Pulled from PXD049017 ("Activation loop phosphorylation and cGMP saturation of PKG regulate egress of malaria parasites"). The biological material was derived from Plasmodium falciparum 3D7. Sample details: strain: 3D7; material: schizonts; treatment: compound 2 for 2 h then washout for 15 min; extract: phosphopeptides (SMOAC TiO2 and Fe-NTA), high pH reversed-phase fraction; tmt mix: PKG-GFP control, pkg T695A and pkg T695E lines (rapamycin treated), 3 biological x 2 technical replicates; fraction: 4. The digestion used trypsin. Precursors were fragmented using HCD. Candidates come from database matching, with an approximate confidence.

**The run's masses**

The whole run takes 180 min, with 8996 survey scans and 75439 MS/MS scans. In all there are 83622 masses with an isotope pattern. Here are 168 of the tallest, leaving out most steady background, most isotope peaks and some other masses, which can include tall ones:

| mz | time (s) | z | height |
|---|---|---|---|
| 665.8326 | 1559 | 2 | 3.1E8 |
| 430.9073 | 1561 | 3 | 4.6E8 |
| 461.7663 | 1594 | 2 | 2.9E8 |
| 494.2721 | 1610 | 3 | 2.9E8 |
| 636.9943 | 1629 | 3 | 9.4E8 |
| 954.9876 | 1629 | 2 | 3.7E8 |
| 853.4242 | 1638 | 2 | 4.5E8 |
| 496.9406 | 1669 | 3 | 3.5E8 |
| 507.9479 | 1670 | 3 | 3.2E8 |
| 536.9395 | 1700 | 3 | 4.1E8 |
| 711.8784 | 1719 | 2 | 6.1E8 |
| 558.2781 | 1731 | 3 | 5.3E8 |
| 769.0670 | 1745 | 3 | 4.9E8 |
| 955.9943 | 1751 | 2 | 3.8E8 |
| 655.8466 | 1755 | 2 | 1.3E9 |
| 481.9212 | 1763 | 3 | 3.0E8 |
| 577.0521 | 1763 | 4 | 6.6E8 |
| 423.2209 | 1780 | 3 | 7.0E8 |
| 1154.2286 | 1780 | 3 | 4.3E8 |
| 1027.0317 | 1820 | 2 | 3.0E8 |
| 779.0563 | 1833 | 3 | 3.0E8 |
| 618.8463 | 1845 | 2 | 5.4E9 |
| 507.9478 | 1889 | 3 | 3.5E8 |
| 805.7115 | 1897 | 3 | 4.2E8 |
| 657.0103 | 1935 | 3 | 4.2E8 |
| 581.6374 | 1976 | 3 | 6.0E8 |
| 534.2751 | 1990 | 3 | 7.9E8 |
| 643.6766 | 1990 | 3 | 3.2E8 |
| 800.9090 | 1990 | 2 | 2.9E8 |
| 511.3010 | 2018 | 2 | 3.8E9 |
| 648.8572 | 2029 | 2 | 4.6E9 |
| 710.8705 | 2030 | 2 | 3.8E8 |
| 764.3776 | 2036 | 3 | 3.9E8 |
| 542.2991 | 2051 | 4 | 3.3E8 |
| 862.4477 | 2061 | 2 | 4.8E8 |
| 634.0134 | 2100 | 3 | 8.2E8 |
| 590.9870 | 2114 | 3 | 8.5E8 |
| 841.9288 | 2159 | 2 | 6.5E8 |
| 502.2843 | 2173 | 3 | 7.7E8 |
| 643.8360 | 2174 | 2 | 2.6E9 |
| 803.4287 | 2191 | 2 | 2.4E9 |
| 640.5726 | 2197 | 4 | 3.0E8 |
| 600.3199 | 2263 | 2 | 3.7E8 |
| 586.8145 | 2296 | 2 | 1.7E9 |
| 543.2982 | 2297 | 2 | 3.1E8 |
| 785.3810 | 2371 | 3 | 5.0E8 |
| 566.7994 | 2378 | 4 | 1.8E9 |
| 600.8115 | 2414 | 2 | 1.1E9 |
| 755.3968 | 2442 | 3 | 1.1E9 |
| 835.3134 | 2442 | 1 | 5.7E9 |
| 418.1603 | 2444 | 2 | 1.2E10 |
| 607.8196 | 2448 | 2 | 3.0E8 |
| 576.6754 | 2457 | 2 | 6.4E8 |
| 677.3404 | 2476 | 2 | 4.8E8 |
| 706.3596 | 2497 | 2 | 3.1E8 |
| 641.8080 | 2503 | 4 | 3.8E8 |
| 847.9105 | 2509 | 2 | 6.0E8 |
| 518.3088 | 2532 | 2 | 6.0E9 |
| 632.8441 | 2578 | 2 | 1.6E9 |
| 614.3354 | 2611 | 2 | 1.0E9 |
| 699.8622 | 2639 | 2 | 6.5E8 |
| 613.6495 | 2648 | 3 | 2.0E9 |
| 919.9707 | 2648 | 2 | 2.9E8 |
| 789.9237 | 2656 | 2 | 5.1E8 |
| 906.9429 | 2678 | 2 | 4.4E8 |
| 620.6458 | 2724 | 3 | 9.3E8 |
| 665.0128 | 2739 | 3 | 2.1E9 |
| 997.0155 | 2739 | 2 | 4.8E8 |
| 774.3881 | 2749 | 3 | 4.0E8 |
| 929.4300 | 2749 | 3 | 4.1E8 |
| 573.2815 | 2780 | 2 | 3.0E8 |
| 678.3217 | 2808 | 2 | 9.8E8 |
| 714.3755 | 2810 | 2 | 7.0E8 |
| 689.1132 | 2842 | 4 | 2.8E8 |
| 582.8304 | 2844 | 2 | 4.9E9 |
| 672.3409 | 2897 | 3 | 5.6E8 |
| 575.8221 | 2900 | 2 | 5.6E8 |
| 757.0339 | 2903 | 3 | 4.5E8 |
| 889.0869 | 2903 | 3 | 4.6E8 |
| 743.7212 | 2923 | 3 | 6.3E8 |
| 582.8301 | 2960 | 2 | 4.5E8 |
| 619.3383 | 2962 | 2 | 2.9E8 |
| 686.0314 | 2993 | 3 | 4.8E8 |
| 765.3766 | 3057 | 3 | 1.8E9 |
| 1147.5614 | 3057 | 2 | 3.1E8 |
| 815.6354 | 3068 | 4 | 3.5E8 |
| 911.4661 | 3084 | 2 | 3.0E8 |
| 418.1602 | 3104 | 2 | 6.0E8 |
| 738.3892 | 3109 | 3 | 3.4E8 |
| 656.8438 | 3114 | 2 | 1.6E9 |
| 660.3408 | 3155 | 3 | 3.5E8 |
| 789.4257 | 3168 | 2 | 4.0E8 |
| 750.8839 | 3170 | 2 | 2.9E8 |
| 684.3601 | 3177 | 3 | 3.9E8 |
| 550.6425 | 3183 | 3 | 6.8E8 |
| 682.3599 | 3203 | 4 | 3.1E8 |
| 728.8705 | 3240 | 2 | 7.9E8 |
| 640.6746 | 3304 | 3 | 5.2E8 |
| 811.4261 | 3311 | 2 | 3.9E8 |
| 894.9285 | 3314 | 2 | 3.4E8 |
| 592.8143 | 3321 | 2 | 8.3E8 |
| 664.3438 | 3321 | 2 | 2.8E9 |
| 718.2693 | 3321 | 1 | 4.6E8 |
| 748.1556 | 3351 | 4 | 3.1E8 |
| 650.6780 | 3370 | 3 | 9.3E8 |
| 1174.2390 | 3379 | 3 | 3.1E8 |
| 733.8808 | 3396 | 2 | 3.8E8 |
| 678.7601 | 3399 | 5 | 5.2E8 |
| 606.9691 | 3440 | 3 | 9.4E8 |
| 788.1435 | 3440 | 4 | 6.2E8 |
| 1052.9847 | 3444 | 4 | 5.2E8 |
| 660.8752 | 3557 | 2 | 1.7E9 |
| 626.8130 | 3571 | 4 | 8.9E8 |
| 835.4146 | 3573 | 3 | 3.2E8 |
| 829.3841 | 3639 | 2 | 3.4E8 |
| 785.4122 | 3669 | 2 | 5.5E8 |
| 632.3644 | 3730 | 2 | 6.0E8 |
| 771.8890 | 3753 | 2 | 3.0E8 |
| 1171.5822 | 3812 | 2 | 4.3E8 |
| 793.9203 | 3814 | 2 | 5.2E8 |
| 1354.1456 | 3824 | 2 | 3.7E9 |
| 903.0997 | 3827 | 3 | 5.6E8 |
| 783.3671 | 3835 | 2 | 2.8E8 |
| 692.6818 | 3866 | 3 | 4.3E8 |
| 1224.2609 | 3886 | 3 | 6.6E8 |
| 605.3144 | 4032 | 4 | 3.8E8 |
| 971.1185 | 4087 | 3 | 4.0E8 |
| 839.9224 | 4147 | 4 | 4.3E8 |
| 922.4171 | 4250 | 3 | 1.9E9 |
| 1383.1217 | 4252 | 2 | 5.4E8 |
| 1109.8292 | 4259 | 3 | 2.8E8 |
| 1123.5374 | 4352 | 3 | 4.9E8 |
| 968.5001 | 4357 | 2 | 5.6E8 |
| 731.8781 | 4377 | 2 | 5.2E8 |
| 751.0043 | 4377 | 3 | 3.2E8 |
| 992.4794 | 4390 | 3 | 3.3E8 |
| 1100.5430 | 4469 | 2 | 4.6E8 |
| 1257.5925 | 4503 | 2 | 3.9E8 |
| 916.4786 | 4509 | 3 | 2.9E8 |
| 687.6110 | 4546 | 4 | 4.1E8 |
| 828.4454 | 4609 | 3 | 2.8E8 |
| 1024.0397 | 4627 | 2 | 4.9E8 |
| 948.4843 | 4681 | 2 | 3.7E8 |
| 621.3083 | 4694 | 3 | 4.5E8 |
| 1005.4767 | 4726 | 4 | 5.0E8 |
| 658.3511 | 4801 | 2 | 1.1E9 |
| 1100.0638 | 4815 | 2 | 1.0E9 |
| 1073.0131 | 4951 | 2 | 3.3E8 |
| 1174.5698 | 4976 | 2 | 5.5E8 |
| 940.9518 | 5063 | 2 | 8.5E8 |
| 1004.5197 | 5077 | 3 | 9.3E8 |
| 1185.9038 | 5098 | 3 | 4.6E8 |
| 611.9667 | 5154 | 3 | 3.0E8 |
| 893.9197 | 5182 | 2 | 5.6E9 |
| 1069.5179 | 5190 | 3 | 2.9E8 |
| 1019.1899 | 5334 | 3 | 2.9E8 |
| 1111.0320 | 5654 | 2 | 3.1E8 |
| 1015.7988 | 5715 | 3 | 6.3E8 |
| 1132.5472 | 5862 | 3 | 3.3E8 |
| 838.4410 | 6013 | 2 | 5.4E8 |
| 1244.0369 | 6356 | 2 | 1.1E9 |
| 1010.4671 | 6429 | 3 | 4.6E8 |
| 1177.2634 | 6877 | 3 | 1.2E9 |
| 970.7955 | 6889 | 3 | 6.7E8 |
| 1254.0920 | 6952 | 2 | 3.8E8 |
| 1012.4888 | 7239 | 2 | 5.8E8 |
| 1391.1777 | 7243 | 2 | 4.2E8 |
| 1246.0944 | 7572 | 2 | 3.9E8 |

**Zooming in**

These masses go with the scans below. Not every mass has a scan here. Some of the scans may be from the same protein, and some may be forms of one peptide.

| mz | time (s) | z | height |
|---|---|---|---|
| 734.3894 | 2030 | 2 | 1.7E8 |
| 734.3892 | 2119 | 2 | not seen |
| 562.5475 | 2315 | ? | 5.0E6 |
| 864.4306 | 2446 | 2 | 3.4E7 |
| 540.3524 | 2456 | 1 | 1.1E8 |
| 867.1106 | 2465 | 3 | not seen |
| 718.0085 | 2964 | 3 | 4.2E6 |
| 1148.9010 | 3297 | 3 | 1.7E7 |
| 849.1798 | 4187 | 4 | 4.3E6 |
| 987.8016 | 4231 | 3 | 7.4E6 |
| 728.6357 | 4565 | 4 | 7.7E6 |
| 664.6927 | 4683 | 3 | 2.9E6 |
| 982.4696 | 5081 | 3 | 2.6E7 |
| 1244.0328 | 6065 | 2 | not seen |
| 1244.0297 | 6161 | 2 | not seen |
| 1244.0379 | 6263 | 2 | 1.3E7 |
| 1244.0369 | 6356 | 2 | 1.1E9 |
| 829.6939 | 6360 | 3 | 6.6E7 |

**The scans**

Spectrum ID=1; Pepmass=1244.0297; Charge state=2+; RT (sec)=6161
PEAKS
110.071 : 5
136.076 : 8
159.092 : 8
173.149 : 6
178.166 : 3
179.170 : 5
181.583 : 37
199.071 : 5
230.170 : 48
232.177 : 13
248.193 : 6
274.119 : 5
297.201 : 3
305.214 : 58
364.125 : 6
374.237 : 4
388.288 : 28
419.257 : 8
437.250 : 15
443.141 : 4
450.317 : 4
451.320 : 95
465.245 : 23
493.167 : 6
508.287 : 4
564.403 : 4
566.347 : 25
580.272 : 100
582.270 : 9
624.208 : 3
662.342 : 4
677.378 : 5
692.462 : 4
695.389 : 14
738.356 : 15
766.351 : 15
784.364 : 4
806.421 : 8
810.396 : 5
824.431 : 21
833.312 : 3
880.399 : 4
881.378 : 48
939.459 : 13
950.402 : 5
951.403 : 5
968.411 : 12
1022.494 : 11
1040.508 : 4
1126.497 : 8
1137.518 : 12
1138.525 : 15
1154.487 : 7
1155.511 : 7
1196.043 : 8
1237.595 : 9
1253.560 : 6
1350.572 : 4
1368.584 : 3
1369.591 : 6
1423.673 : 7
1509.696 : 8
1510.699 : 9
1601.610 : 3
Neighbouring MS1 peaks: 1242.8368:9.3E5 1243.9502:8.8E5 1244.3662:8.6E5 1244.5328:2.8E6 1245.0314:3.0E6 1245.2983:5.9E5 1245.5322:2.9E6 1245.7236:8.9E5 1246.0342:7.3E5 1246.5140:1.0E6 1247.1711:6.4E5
Peptide: [+304.2071]-C[+57.0215]DWNSWVDT[+79.9663]DEEDK[+304.2071] (80%) / [+304.2071]-C[+57.0215]DWNS[+79.9663]WVDTDEEDK[+304.2071] (20%)
Protein: HSP90 co-chaperone p23 (PF3D7_1453700, Q8IKU1)
Annotated peaks (best match): 159.09 immonium W | 274.12 int. SW | 305.21 intact tag | 437.25 a1 | 451.32 y1 | 465.25 b1 | 566.35 y2 | 580.27 b2 | 677.38 y3-H2O | 695.39 y3 | 738.36 a3 | 766.35 b3 | 806.42 y4-H2O | 824.43 y4 | 880.40 b4 | 939.46 y5 | 950.40 b5-NH3 | 951.40 b5-NH3 M+1 | 1022.49 y6-H3PO4 | 1137.52 y7-H3PO4 | 1138.53 y7-H3PO4 M+1 | 1350.57 b8-NH3 | 1509.70 y10-H3PO4 | 1510.70 y10-H3PO4 M+1

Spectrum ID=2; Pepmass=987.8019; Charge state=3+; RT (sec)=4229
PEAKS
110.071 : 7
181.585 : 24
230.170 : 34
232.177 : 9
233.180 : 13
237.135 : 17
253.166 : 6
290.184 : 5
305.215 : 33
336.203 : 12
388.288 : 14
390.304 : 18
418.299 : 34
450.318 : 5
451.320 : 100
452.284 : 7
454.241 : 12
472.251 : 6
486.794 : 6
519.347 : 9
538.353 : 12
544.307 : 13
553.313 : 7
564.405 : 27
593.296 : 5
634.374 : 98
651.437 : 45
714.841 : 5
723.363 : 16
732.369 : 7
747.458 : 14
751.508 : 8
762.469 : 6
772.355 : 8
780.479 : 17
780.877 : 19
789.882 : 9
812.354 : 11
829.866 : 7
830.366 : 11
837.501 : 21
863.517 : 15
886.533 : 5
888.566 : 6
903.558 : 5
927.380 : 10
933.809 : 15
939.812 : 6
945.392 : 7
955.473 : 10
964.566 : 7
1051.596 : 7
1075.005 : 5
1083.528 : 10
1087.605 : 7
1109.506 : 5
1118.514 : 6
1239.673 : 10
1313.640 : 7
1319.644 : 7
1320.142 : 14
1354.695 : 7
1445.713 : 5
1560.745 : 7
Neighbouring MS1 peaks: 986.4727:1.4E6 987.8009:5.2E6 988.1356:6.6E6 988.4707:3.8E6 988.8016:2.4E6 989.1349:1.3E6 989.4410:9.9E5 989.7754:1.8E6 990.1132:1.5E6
Peptide: [+304.2071]-ITDIRS[+79.9663]DNEDDSTSTM[+15.9949]ESIK[+304.2071] (99%)
Protein: Translocation associated membrane protein, putative (PF3D7_1403700, Q8IM57)
Annotated peaks: 305.22 intact tag | 390.30 a1 | 418.30 b1 | 451.32 y1 | 452.28 b5(2+) | 486.79 b6-H3PO4(2+) | 519.35 b2 | 544.31 b7-H3PO4(2+) | 564.41 y2 | 593.30 b7(2+) | 634.37 b3 | 651.44 y3 | 714.84 b9(2+) | 723.36 b10-H3PO4(2+) | 747.46 b4 | 762.47 y4-H2O | 772.36 b10(2+) | 780.48 y4 | 780.88 b11-H3PO4(2+) | 829.87 b11(2+) | 830.37 b11(2+) M+1 | 863.52 y5-CH4SO | 886.53 b5-NH3 | 903.56 b5 | 964.57 y6-CH4SO | 1051.60 y7-CH4SO | 1087.61 b7-H3PO4 | 1239.67 y9-CH4SO | 1354.70 y10-CH4SO | 1445.71 b10-H3PO4 | 1560.75 b11-H3PO4

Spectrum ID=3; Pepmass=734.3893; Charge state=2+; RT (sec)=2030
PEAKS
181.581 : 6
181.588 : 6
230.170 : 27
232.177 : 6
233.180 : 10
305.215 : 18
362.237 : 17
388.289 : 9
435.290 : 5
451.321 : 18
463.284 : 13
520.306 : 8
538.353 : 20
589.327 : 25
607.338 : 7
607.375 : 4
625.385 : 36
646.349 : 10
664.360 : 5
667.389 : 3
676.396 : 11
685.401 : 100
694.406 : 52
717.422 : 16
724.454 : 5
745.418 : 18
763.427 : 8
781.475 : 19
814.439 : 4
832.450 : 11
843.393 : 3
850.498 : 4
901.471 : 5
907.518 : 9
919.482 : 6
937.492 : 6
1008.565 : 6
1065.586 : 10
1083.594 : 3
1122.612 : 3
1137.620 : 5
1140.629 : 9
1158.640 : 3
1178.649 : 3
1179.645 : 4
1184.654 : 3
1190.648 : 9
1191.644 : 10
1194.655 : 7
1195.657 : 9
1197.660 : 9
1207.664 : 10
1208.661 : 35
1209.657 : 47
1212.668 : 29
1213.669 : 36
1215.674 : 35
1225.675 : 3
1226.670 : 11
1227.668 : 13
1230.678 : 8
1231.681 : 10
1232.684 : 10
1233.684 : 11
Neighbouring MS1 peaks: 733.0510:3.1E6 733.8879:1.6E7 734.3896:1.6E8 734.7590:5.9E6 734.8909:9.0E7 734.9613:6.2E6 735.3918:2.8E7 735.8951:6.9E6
Peptide: [+304.2071]-GTGS[+79.9663]GVSSK[+304.2071] (99%)
Protein: Circumsporozoite protein-related antigen (P04923)
Annotated peaks: 305.22 intact tag | 362.24 b1 | 435.29 a2 | 451.32 y1 | 463.28 b2 | 520.31 b3 | 538.35 y2 | 589.33 b4-H3PO4 | 607.38 y3-H2O | 625.39 y3 | 646.35 b5-H3PO4 | 685.40 precursor-H3PO4(2+) | 724.45 y4 | 745.42 b6-H3PO4 | 781.48 y5 | 832.45 b7-H3PO4 | 843.39 b6 | 850.50 y6-H3PO4 | 907.52 y7-H3PO4 | 919.48 b8-H3PO4 | 1008.57 y8-H3PO4

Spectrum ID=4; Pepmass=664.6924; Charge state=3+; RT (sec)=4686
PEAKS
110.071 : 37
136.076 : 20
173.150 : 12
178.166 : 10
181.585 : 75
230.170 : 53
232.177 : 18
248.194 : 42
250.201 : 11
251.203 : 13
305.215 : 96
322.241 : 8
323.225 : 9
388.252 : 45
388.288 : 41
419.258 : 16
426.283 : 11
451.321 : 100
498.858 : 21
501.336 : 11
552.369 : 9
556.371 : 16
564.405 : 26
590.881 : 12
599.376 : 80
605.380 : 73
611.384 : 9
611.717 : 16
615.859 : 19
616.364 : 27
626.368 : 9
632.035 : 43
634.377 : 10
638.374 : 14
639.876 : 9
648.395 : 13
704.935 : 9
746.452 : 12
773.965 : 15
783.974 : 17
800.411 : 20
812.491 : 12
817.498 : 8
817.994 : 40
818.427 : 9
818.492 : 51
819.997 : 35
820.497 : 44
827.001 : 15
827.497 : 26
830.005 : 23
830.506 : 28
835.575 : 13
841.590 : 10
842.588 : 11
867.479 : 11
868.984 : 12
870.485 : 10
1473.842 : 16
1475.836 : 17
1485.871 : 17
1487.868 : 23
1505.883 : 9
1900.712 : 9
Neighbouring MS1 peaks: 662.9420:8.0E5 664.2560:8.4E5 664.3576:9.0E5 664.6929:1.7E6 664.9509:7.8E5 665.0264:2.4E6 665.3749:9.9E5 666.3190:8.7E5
Peptide: [+304.2071]-T[+79.9663]LDS[+79.9663]DK[+304.2071]LK[+304.2071] (99%)
Protein: HSP90 co-chaperone p23 (PF3D7_1453700, Q8IKU1)
Annotated peaks: 305.22 intact tag | 451.32 y1 | 498.86 y3(2+) | 501.34 b2-H3PO4 | 556.37 y4(2+) | 564.41 y2 | 590.88 y5-H3PO4(2+) | 616.36 b3-H3PO4 | 632.04 precursor-H3PO4(3+) | 639.88 y5(2+) | 648.40 y6-H3PO4(2+) | 704.94 y7-H3PO4(2+)

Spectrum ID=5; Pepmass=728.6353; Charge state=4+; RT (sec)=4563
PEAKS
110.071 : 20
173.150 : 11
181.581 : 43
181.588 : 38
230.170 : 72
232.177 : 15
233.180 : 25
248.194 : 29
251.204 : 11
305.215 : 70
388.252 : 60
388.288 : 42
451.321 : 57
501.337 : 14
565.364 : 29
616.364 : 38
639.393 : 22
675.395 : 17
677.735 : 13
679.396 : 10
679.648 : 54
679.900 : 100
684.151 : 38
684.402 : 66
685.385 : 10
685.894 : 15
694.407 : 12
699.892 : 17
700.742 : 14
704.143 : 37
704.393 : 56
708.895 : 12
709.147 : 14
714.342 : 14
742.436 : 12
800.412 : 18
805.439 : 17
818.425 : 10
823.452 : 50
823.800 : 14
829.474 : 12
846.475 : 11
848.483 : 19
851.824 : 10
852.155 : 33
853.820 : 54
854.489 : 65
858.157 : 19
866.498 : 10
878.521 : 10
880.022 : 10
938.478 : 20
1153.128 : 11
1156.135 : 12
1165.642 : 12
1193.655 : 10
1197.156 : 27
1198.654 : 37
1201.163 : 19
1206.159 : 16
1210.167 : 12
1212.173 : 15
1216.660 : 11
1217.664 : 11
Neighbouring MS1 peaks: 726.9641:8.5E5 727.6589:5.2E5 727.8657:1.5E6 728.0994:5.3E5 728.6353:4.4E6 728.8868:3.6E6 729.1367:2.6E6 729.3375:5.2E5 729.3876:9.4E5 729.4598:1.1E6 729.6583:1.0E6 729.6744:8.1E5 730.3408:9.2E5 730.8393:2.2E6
Peptide: [+304.2071]-T[+79.9663]LDS[+79.9663]DK[+304.2071]LK[+304.2071]DEENK[+304.2071] (99%)
Protein: HSP90 co-chaperone p23 (PF3D7_1453700, Q8IKU1)
Annotated peaks: 305.22 intact tag | 451.32 y1 | 501.34 b2-H3PO4 | 565.36 y2 | 616.36 b3-H3PO4 | 639.39 y8(3+) | 677.74 y9(3+) | 685.89 y6(2+) | 694.41 y3 | 704.14 precursor-H3PO4(4+) | 704.39 precursor-H3PO4(4+) M+1 | 714.34 b3 | 742.44 y7(2+) | 805.44 y4-H2O | 823.45 y4 | 938.48 y5

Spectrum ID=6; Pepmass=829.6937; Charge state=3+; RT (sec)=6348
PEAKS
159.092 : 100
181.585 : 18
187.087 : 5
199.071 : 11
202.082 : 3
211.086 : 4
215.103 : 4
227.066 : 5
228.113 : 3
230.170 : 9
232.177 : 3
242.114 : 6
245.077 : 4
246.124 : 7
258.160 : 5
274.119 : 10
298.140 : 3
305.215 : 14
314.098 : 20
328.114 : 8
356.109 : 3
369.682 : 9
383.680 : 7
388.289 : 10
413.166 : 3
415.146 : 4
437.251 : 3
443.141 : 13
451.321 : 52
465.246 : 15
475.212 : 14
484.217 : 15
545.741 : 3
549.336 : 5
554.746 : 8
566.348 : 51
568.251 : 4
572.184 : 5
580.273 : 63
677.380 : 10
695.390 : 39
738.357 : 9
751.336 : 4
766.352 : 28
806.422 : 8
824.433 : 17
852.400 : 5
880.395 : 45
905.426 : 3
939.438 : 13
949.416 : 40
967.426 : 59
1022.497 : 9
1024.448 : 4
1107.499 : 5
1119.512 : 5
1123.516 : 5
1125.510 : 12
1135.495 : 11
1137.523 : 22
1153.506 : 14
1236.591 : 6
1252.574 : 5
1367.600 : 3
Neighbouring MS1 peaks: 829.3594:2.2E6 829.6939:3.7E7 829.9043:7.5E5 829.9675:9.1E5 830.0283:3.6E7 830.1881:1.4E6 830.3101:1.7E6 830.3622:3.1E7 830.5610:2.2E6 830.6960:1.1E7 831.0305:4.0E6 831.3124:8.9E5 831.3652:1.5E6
Peptide: [+304.2071]-C[+57.0215]DWNSWVDT[+79.9663]DEEDK[+304.2071] (99%)
Protein: HSP90 co-chaperone p23 (PF3D7_1453700, Q8IKU1)
Annotated peaks: 159.09 immonium W | 202.08 int. NS | 215.10 int. VD | 227.07 int. DE-H2O | 245.08 int. DE | 246.12 int. SW-CO | 274.12 int. SW | 305.22 intact tag | 437.25 a1 | 451.32 y1 | 465.25 b1 | 566.35 y2 | 580.27 b2 | 677.38 y3-H2O | 695.39 y3 | 738.36 a3 | 766.35 b3 | 806.42 y4-H2O | 824.43 y4 | 852.40 a4 | 880.40 b4 | 939.44 a5 | 949.42 b5-H2O | 967.43 b5 | 1022.50 y6-H3PO4 | 1125.51 a6 | 1135.50 b6-H2O | 1137.52 y7-H3PO4 | 1153.51 b6 | 1236.59 y8-H3PO4 | 1252.57 b7 | 1367.60 b8

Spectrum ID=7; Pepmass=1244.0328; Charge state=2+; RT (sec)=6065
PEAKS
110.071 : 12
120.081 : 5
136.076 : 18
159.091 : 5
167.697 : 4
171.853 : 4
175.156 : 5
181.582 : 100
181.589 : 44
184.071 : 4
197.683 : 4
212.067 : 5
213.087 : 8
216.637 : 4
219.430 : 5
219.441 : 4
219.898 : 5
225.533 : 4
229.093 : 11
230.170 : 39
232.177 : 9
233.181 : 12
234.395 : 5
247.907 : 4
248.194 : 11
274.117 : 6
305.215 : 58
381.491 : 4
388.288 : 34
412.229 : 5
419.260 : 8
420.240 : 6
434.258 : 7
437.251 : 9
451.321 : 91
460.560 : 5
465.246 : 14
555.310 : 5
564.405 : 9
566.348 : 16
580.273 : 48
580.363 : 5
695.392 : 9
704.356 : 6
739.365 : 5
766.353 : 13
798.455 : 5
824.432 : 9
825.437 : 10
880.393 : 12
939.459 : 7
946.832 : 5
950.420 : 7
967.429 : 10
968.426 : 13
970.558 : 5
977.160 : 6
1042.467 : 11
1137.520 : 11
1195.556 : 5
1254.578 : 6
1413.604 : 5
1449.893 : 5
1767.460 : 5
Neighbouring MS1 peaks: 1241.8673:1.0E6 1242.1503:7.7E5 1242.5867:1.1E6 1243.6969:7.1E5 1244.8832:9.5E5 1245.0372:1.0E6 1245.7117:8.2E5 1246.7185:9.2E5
The same neutral mass as scan 6, in a different charge state, but 5 min earlier. Shared peaks include scan 6's b2, b3, b4, b5, y1, y2, y3 and y4.
Peptide: [+304.2071]-C[+57.0215]DWNSWVDT[+79.9663]DEEDK[+304.2071] (95%)
Protein: HSP90 co-chaperone p23 (PF3D7_1453700, Q8IKU1)
Annotated peaks: 159.09 immonium W | 305.22 intact tag | 437.25 a1 | 451.32 y1 | 465.25 b1 | 566.35 y2 | 580.27 b2 | 695.39 y3 | 766.35 b3 | 824.43 y4 | 880.39 b4 | 939.46 y5 | 967.43 b5 | 1137.52 y7-H3PO4

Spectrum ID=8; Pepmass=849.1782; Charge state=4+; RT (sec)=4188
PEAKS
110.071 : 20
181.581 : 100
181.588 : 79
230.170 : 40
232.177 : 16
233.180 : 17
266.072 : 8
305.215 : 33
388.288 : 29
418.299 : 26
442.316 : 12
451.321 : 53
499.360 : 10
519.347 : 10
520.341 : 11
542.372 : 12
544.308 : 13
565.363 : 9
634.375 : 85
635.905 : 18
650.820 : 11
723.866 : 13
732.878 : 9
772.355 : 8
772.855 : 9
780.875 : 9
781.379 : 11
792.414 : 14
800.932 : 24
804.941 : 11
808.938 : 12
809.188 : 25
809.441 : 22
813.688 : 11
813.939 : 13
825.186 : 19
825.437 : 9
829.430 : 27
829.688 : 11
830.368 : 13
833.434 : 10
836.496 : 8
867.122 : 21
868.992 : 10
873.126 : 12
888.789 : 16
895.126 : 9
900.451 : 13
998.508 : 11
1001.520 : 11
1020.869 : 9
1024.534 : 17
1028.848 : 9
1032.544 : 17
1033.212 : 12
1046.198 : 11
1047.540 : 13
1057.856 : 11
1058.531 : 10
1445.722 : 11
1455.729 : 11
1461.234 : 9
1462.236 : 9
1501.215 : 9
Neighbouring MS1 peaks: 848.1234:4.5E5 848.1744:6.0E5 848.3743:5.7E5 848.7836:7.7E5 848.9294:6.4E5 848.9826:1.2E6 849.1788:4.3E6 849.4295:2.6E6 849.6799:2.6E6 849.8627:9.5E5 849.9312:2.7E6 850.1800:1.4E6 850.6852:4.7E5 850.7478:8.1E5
Relative to scan 2, the neutral mass is about 432.30 Da heavier. Recurring here: scan 2's b1, b2, b3, b10(2+) and y1.
Peptide: [+304.2071]-ITDIRS[+79.9663]DNEDDSTSTM[+15.9949]ESIK[+304.2071]K[+304.2071] (90%)
Protein: Translocation associated membrane protein, putative (PF3D7_1403700, Q8IM57)
Annotated peaks: 305.22 intact tag | 418.30 b1 | 442.32 y2(2+) | 451.32 y1 | 519.35 b2 | 542.37 y4(2+) | 544.31 b7-H3PO4(2+) | 634.38 b3 | 772.36 b10(2+) | 772.86 b10(2+) M+1 | 780.88 b11-H3PO4(2+) | 781.38 b11-H3PO4(2+) M+1 | 1445.72 b10-H3PO4

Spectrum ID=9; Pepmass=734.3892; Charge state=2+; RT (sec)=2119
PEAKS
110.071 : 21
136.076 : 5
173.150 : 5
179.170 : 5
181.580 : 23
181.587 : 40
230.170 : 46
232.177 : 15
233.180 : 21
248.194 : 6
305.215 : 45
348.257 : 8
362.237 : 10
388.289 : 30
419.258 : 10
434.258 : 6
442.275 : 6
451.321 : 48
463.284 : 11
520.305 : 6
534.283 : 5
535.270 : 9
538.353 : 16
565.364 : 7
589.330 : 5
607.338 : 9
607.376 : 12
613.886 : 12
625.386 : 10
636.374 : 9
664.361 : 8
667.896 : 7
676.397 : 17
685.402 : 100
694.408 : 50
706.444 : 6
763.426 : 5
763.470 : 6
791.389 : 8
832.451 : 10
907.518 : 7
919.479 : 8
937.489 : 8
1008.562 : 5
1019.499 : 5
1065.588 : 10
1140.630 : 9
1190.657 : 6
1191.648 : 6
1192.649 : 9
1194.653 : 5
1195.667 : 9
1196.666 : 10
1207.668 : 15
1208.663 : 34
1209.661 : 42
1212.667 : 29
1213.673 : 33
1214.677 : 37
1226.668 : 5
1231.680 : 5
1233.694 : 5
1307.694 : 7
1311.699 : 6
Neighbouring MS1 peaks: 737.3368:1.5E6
The same precursor as scan 3. A modification may sit on another residue here, which would move the fragments between the two sites. Shared peaks include that scan's b1, b2, b3, y1 and y2.
Peptide: [+304.2071]-GTGSGVS[+79.9663]SK[+304.2071] (98%)
Protein: Circumsporozoite protein-related antigen (P04923)
Annotated peaks: 305.22 intact tag | 362.24 b1 | 451.32 y1 | 463.28 b2 | 520.31 b3 | 538.35 y2 | 589.33 b4-H2O | 607.34 b4 | 607.38 y3-H3PO4 | 664.36 b5 | 685.40 precursor-H3PO4(2+) | 706.44 y4-H3PO4 | 763.43 b6 | 763.47 y5-H3PO4 | 832.45 b7-H3PO4 | 907.52 y7-H3PO4 | 919.48 b8-H3PO4 | 1008.56 y8-H3PO4

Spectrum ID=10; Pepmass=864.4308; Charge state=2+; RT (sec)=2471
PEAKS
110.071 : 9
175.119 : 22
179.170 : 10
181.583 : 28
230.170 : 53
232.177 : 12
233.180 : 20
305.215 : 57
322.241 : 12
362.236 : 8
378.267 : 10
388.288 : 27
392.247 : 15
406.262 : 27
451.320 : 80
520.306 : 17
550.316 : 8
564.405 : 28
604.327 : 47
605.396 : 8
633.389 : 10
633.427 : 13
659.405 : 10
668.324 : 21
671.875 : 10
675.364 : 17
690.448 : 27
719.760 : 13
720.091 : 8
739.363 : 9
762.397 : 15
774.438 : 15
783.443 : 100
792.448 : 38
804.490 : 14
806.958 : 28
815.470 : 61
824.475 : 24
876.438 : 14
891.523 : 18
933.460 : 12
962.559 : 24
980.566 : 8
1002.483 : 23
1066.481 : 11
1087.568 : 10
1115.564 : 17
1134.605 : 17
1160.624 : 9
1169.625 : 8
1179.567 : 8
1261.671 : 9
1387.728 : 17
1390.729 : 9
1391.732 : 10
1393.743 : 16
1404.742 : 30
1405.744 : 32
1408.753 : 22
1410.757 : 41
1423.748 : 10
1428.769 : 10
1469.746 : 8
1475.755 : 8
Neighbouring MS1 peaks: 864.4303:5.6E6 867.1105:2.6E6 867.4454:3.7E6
Peptide: [+304.2071]-TM[+15.9949]DASNGS[+79.9663]IK[+304.2071] (99%)
Protein: Uncharacterized protein (PF3D7_1460500, Q8IKM7)
Annotated peaks: 305.22 intact tag | 378.27 a1 | 406.26 b1 | 451.32 y1 | 564.41 y2 | 604.33 b3-CH4SO | 633.43 y3-H3PO4 | 668.32 b3 | 675.36 b4-CH4SO | 690.45 y4-H3PO4 | 739.36 b4 | 762.40 b5-CH4SO | 804.49 y5-H3PO4 | 876.44 b6-CH4SO | 891.52 y6-H3PO4 | 933.46 b7-CH4SO | 962.56 y7-H3PO4 | 1066.48 b8-H3PO4 | 1179.57 b9-H3PO4

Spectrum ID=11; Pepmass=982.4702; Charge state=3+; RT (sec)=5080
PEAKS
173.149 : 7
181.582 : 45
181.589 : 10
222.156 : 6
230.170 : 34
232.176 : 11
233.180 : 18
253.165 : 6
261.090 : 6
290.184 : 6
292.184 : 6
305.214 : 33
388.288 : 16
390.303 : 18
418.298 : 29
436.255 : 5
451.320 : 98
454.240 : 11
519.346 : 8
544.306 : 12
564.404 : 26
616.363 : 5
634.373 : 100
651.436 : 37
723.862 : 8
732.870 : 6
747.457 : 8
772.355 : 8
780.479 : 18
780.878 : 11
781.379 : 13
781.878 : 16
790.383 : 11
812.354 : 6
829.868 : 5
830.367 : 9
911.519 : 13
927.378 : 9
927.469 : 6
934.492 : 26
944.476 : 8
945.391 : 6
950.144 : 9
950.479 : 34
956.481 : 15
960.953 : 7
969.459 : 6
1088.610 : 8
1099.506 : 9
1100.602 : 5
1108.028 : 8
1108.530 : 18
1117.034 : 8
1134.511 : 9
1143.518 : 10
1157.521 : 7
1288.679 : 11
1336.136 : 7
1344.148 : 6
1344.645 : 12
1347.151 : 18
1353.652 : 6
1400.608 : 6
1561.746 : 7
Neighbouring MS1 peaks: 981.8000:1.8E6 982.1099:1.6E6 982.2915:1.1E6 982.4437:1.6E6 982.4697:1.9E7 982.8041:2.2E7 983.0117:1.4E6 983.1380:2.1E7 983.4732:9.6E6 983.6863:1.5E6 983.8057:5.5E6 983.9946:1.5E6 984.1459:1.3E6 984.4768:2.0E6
Compared with scan 2, this peptide measures about 16.00 Da lighter. Recurring here: that scan's b3, b4, b10(2+), b11(2+), y1, y2, y3 and y4.
Peptide: [+304.2071]-ITDIRS[+79.9663]DNEDDSTSTMESIK[+304.2071] (99%)
Protein: Translocation associated membrane protein, putative (PF3D7_1403700, Q8IM57)
Annotated peaks: 261.09 int. ME | 305.21 intact tag | 390.30 a1 | 418.30 b1 | 451.32 y1 | 519.35 b2 | 544.31 b7-H3PO4(2+) | 564.40 y2 | 616.36 b3-H2O | 634.37 b3 | 651.44 y3 | 747.46 b4 | 772.36 b10(2+) | 780.48 y4 | 780.88 b11-H3PO4(2+) | 781.38 b11-H3PO4(2+) M+1 | 781.88 b11-H3PO4(2+) M+2 | 829.87 b11(2+) | 830.37 b11(2+) M+1 | 911.52 y5

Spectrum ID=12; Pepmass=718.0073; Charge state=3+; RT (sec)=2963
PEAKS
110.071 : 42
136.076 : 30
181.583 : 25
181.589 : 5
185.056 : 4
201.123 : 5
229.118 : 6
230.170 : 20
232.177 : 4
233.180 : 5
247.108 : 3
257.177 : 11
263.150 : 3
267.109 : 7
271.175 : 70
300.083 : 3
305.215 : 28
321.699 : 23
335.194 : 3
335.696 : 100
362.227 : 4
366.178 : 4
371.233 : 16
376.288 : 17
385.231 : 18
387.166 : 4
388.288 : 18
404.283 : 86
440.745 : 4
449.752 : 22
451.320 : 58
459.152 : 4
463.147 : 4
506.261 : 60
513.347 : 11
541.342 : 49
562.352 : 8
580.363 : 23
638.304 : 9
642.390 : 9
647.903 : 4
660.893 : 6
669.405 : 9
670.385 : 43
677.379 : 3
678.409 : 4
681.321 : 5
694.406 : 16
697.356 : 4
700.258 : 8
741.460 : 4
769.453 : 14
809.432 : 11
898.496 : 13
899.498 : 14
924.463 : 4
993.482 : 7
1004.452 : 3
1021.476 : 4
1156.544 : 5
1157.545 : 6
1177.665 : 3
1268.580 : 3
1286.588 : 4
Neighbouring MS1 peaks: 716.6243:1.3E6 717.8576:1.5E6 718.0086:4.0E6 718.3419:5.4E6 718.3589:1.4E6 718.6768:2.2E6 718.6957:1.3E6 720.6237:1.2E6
Peptide: [+304.2071]-VHEVEYS[+79.9663]DDNEK[+304.2071] (98%)
Protein: Uncharacterized protein (PF3D7_1460500, Q8IKM7)
Annotated peaks: 110.07 immonium H | 136.08 immonium Y | 201.12 int. EV-CO | 229.12 int. EV | 267.11 int. HE | 271.18 b2(2+) | 305.22 intact tag | 335.70 b3(2+) | 366.18 int. HEV | 376.29 a1 | 385.23 b4(2+) | 404.28 b1 | 440.75 b5-H2O(2+) | 449.75 b5(2+) | 451.32 y1 | 513.35 a2 | 541.34 b2 | 562.35 y2-H2O | 580.36 y2 | 642.39 a3 | 670.39 b3 | 677.38 y3-NH3 | 694.41 y3 | 741.46 a4 | 769.45 b4 | 809.43 y4 | 898.50 b5 | 899.50 b5 M+1 | 924.46 y5 | 993.48 y6-H3PO4 | 1156.54 y7-H3PO4 | 1157.55 y7-H3PO4 M+1

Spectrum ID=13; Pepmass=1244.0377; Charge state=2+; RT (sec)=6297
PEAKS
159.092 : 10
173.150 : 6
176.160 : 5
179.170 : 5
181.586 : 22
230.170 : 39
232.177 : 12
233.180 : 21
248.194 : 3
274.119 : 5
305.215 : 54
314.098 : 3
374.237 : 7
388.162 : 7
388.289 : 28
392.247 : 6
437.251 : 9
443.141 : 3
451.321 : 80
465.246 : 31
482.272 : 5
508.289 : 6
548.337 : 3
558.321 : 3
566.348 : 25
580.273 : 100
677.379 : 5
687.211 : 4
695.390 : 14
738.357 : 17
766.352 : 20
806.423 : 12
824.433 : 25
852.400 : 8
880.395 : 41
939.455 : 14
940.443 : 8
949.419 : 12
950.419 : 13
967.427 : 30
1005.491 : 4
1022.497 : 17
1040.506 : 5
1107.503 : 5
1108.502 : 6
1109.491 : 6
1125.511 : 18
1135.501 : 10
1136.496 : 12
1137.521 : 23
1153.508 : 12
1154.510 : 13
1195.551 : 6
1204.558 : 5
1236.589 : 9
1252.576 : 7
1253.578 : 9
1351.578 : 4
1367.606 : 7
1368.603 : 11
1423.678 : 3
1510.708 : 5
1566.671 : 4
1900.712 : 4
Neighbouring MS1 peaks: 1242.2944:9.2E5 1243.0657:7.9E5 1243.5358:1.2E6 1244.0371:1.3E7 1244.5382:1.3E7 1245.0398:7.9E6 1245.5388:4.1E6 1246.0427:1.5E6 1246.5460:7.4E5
Same neutral mass as scan 6, at another charge. Shared peaks include that scan's b5, b6, b7, b8, y1, y2, y3 and y4.
Peptide: [+304.2071]-C[+57.0215]DWNSWVDT[+79.9663]DEEDK[+304.2071] (99%)
Protein: HSP90 co-chaperone p23 (PF3D7_1453700, Q8IKU1)
Annotated peaks: 159.09 immonium W | 274.12 int. SW | 305.22 intact tag | 388.16 int. WNS | 437.25 a1 | 451.32 y1 | 465.25 b1 | 548.34 y2-H2O | 566.35 y2 | 580.27 b2 | 677.38 y3-H2O | 695.39 y3 | 738.36 a3 | 766.35 b3 | 806.42 y4-H2O | 824.43 y4 | 852.40 a4 | 880.40 b4 | 939.46 y5 | 949.42 b5-H2O | 950.42 b5-H2O M+1 | 967.43 b5 | 1022.50 y6-H3PO4 | 1125.51 a6 | 1135.50 b6-H2O | 1136.50 b6-H2O M+1 | 1137.52 y7-H3PO4 | 1153.51 b6 | 1154.51 b6 M+1 | 1236.59 y8-H3PO4 | 1252.58 b7 | 1253.58 b7 M+1 | 1367.61 b8 | 1368.60 b8 M+1

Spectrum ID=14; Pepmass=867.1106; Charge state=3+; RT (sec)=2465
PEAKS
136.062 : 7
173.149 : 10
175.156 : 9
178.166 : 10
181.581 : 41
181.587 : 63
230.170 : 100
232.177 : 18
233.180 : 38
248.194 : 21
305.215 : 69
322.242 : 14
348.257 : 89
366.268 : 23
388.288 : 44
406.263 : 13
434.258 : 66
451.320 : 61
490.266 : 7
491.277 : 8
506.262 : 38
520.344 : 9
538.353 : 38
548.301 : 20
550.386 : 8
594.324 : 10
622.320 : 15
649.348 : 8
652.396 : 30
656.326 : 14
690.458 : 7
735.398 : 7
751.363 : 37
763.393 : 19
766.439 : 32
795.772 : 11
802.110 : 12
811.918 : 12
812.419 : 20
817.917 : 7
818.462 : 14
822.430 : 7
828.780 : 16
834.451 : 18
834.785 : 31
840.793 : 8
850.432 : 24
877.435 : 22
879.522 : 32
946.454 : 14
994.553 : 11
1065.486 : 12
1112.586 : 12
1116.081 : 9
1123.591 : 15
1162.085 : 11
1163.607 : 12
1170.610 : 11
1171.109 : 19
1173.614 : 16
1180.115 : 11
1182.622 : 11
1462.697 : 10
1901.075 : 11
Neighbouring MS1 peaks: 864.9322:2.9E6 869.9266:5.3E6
Peptide: [+304.2071]-ENTNNS[+79.9663]K[+304.2071]EDINNSK[+304.2071] (99%)
Protein: Uncharacterized protein (PF3D7_1460500, Q8IKM7)
Annotated peaks: 305.22 intact tag | 406.26 a1 | 434.26 b1 | 451.32 y1 | 520.34 y2-H2O | 538.35 y2 | 548.30 b2 | 649.35 b3 | 652.40 y3 | 735.40 a4 | 763.39 b4 | 766.44 y4 | 811.92 b9-H3PO4(2+) | 812.42 b9-H3PO4(2+) M+1 | 834.45 precursor-H3PO4(3+) | 834.79 precursor-H3PO4(3+) M+1 | 877.44 b5 | 879.52 y5 | 946.45 b6-H3PO4 | 994.55 y6 | 1123.59 y7

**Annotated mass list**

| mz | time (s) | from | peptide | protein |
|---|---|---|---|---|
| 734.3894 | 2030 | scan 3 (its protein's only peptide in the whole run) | [+304.2071]-GTGS[+79.9663]GVSSK[+304.2071] | Circumsporozoite protein-related antigen (P04923) (rests on one peptide) |
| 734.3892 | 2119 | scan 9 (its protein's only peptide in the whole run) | [+304.2071]-GTGSGVS[+79.9663]SK[+304.2071] | Circumsporozoite protein-related antigen (P04923) (rests on one peptide) |
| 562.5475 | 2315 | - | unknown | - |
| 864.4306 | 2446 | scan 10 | [+304.2071]-TM[+15.9949]DASNGS[+79.9663]IK[+304.2071] | Uncharacterized protein (Q8IKM7) |
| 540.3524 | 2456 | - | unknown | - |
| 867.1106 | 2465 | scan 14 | [+304.2071]-ENTNNS[+79.9663]K[+304.2071]EDINNSK[+304.2071] | Uncharacterized protein (Q8IKM7) |
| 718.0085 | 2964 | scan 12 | [+304.2071]-VHEVEYS[+79.9663]DDNEK[+304.2071] | Uncharacterized protein (Q8IKM7) |
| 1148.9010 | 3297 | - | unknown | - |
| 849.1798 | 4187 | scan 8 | [+304.2071]-ITDIRS[+79.9663]DNEDDSTSTM[+15.9949]ESIK[+304.2071]K[+304.2071] | Translocation associated membrane protein, putative (Q8IM57) |
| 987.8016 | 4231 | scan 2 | [+304.2071]-ITDIRS[+79.9663]DNEDDSTSTM[+15.9949]ESIK[+304.2071] | Translocation associated membrane protein, putative (Q8IM57) |
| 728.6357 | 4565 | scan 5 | [+304.2071]-T[+79.9663]LDS[+79.9663]DK[+304.2071]LK[+304.2071]DEENK[+304.2071] | HSP90 co-chaperone p23 (Q8IKU1) |
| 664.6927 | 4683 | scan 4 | [+304.2071]-T[+79.9663]LDS[+79.9663]DK[+304.2071]LK[+304.2071] | HSP90 co-chaperone p23 (Q8IKU1) |
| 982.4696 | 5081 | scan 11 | [+304.2071]-ITDIRS[+79.9663]DNEDDSTSTMESIK[+304.2071] | Translocation associated membrane protein, putative (Q8IM57) |
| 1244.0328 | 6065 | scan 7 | [+304.2071]-C[+57.0215]DWNSWVDT[+79.9663]DEEDK[+304.2071] | HSP90 co-chaperone p23 (Q8IKU1) |
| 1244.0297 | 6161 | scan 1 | [+304.2071]-C[+57.0215]DWNSWVDT[+79.9663]DEEDK[+304.2071] (site uncertain) | HSP90 co-chaperone p23 (Q8IKU1) |
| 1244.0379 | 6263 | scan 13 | [+304.2071]-C[+57.0215]DWNSWVDT[+79.9663]DEEDK[+304.2071] | HSP90 co-chaperone p23 (Q8IKU1) |
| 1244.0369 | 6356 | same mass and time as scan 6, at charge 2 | [+304.2071]-C[+57.0215]DWNSWVDT[+79.9663]DEEDK[+304.2071] | HSP90 co-chaperone p23 (Q8IKU1) |
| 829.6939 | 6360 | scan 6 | [+304.2071]-C[+57.0215]DWNSWVDT[+79.9663]DEEDK[+304.2071] | HSP90 co-chaperone p23 (Q8IKU1) |

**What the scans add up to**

- Scans 1, 4, 5, 6, 7 and 13: 3 peptides of HSP90 co-chaperone p23 (PF3D7_1453700, Q8IKU1). These scans cover residues 97-110 and 250-262 of its 275 residues.
- Scans 2, 8 and 11: 2 peptides of Translocation associated membrane protein, putative (PF3D7_1403700, Q8IM57). These scans cover residues 337-357 of its 359 residues.
- Scans 10, 12 and 14: 3 peptides of Uncharacterized protein (PF3D7_1460500, Q8IKM7). These scans cover residues 63-72, 142-153 and 627-640 of its 1632 residues.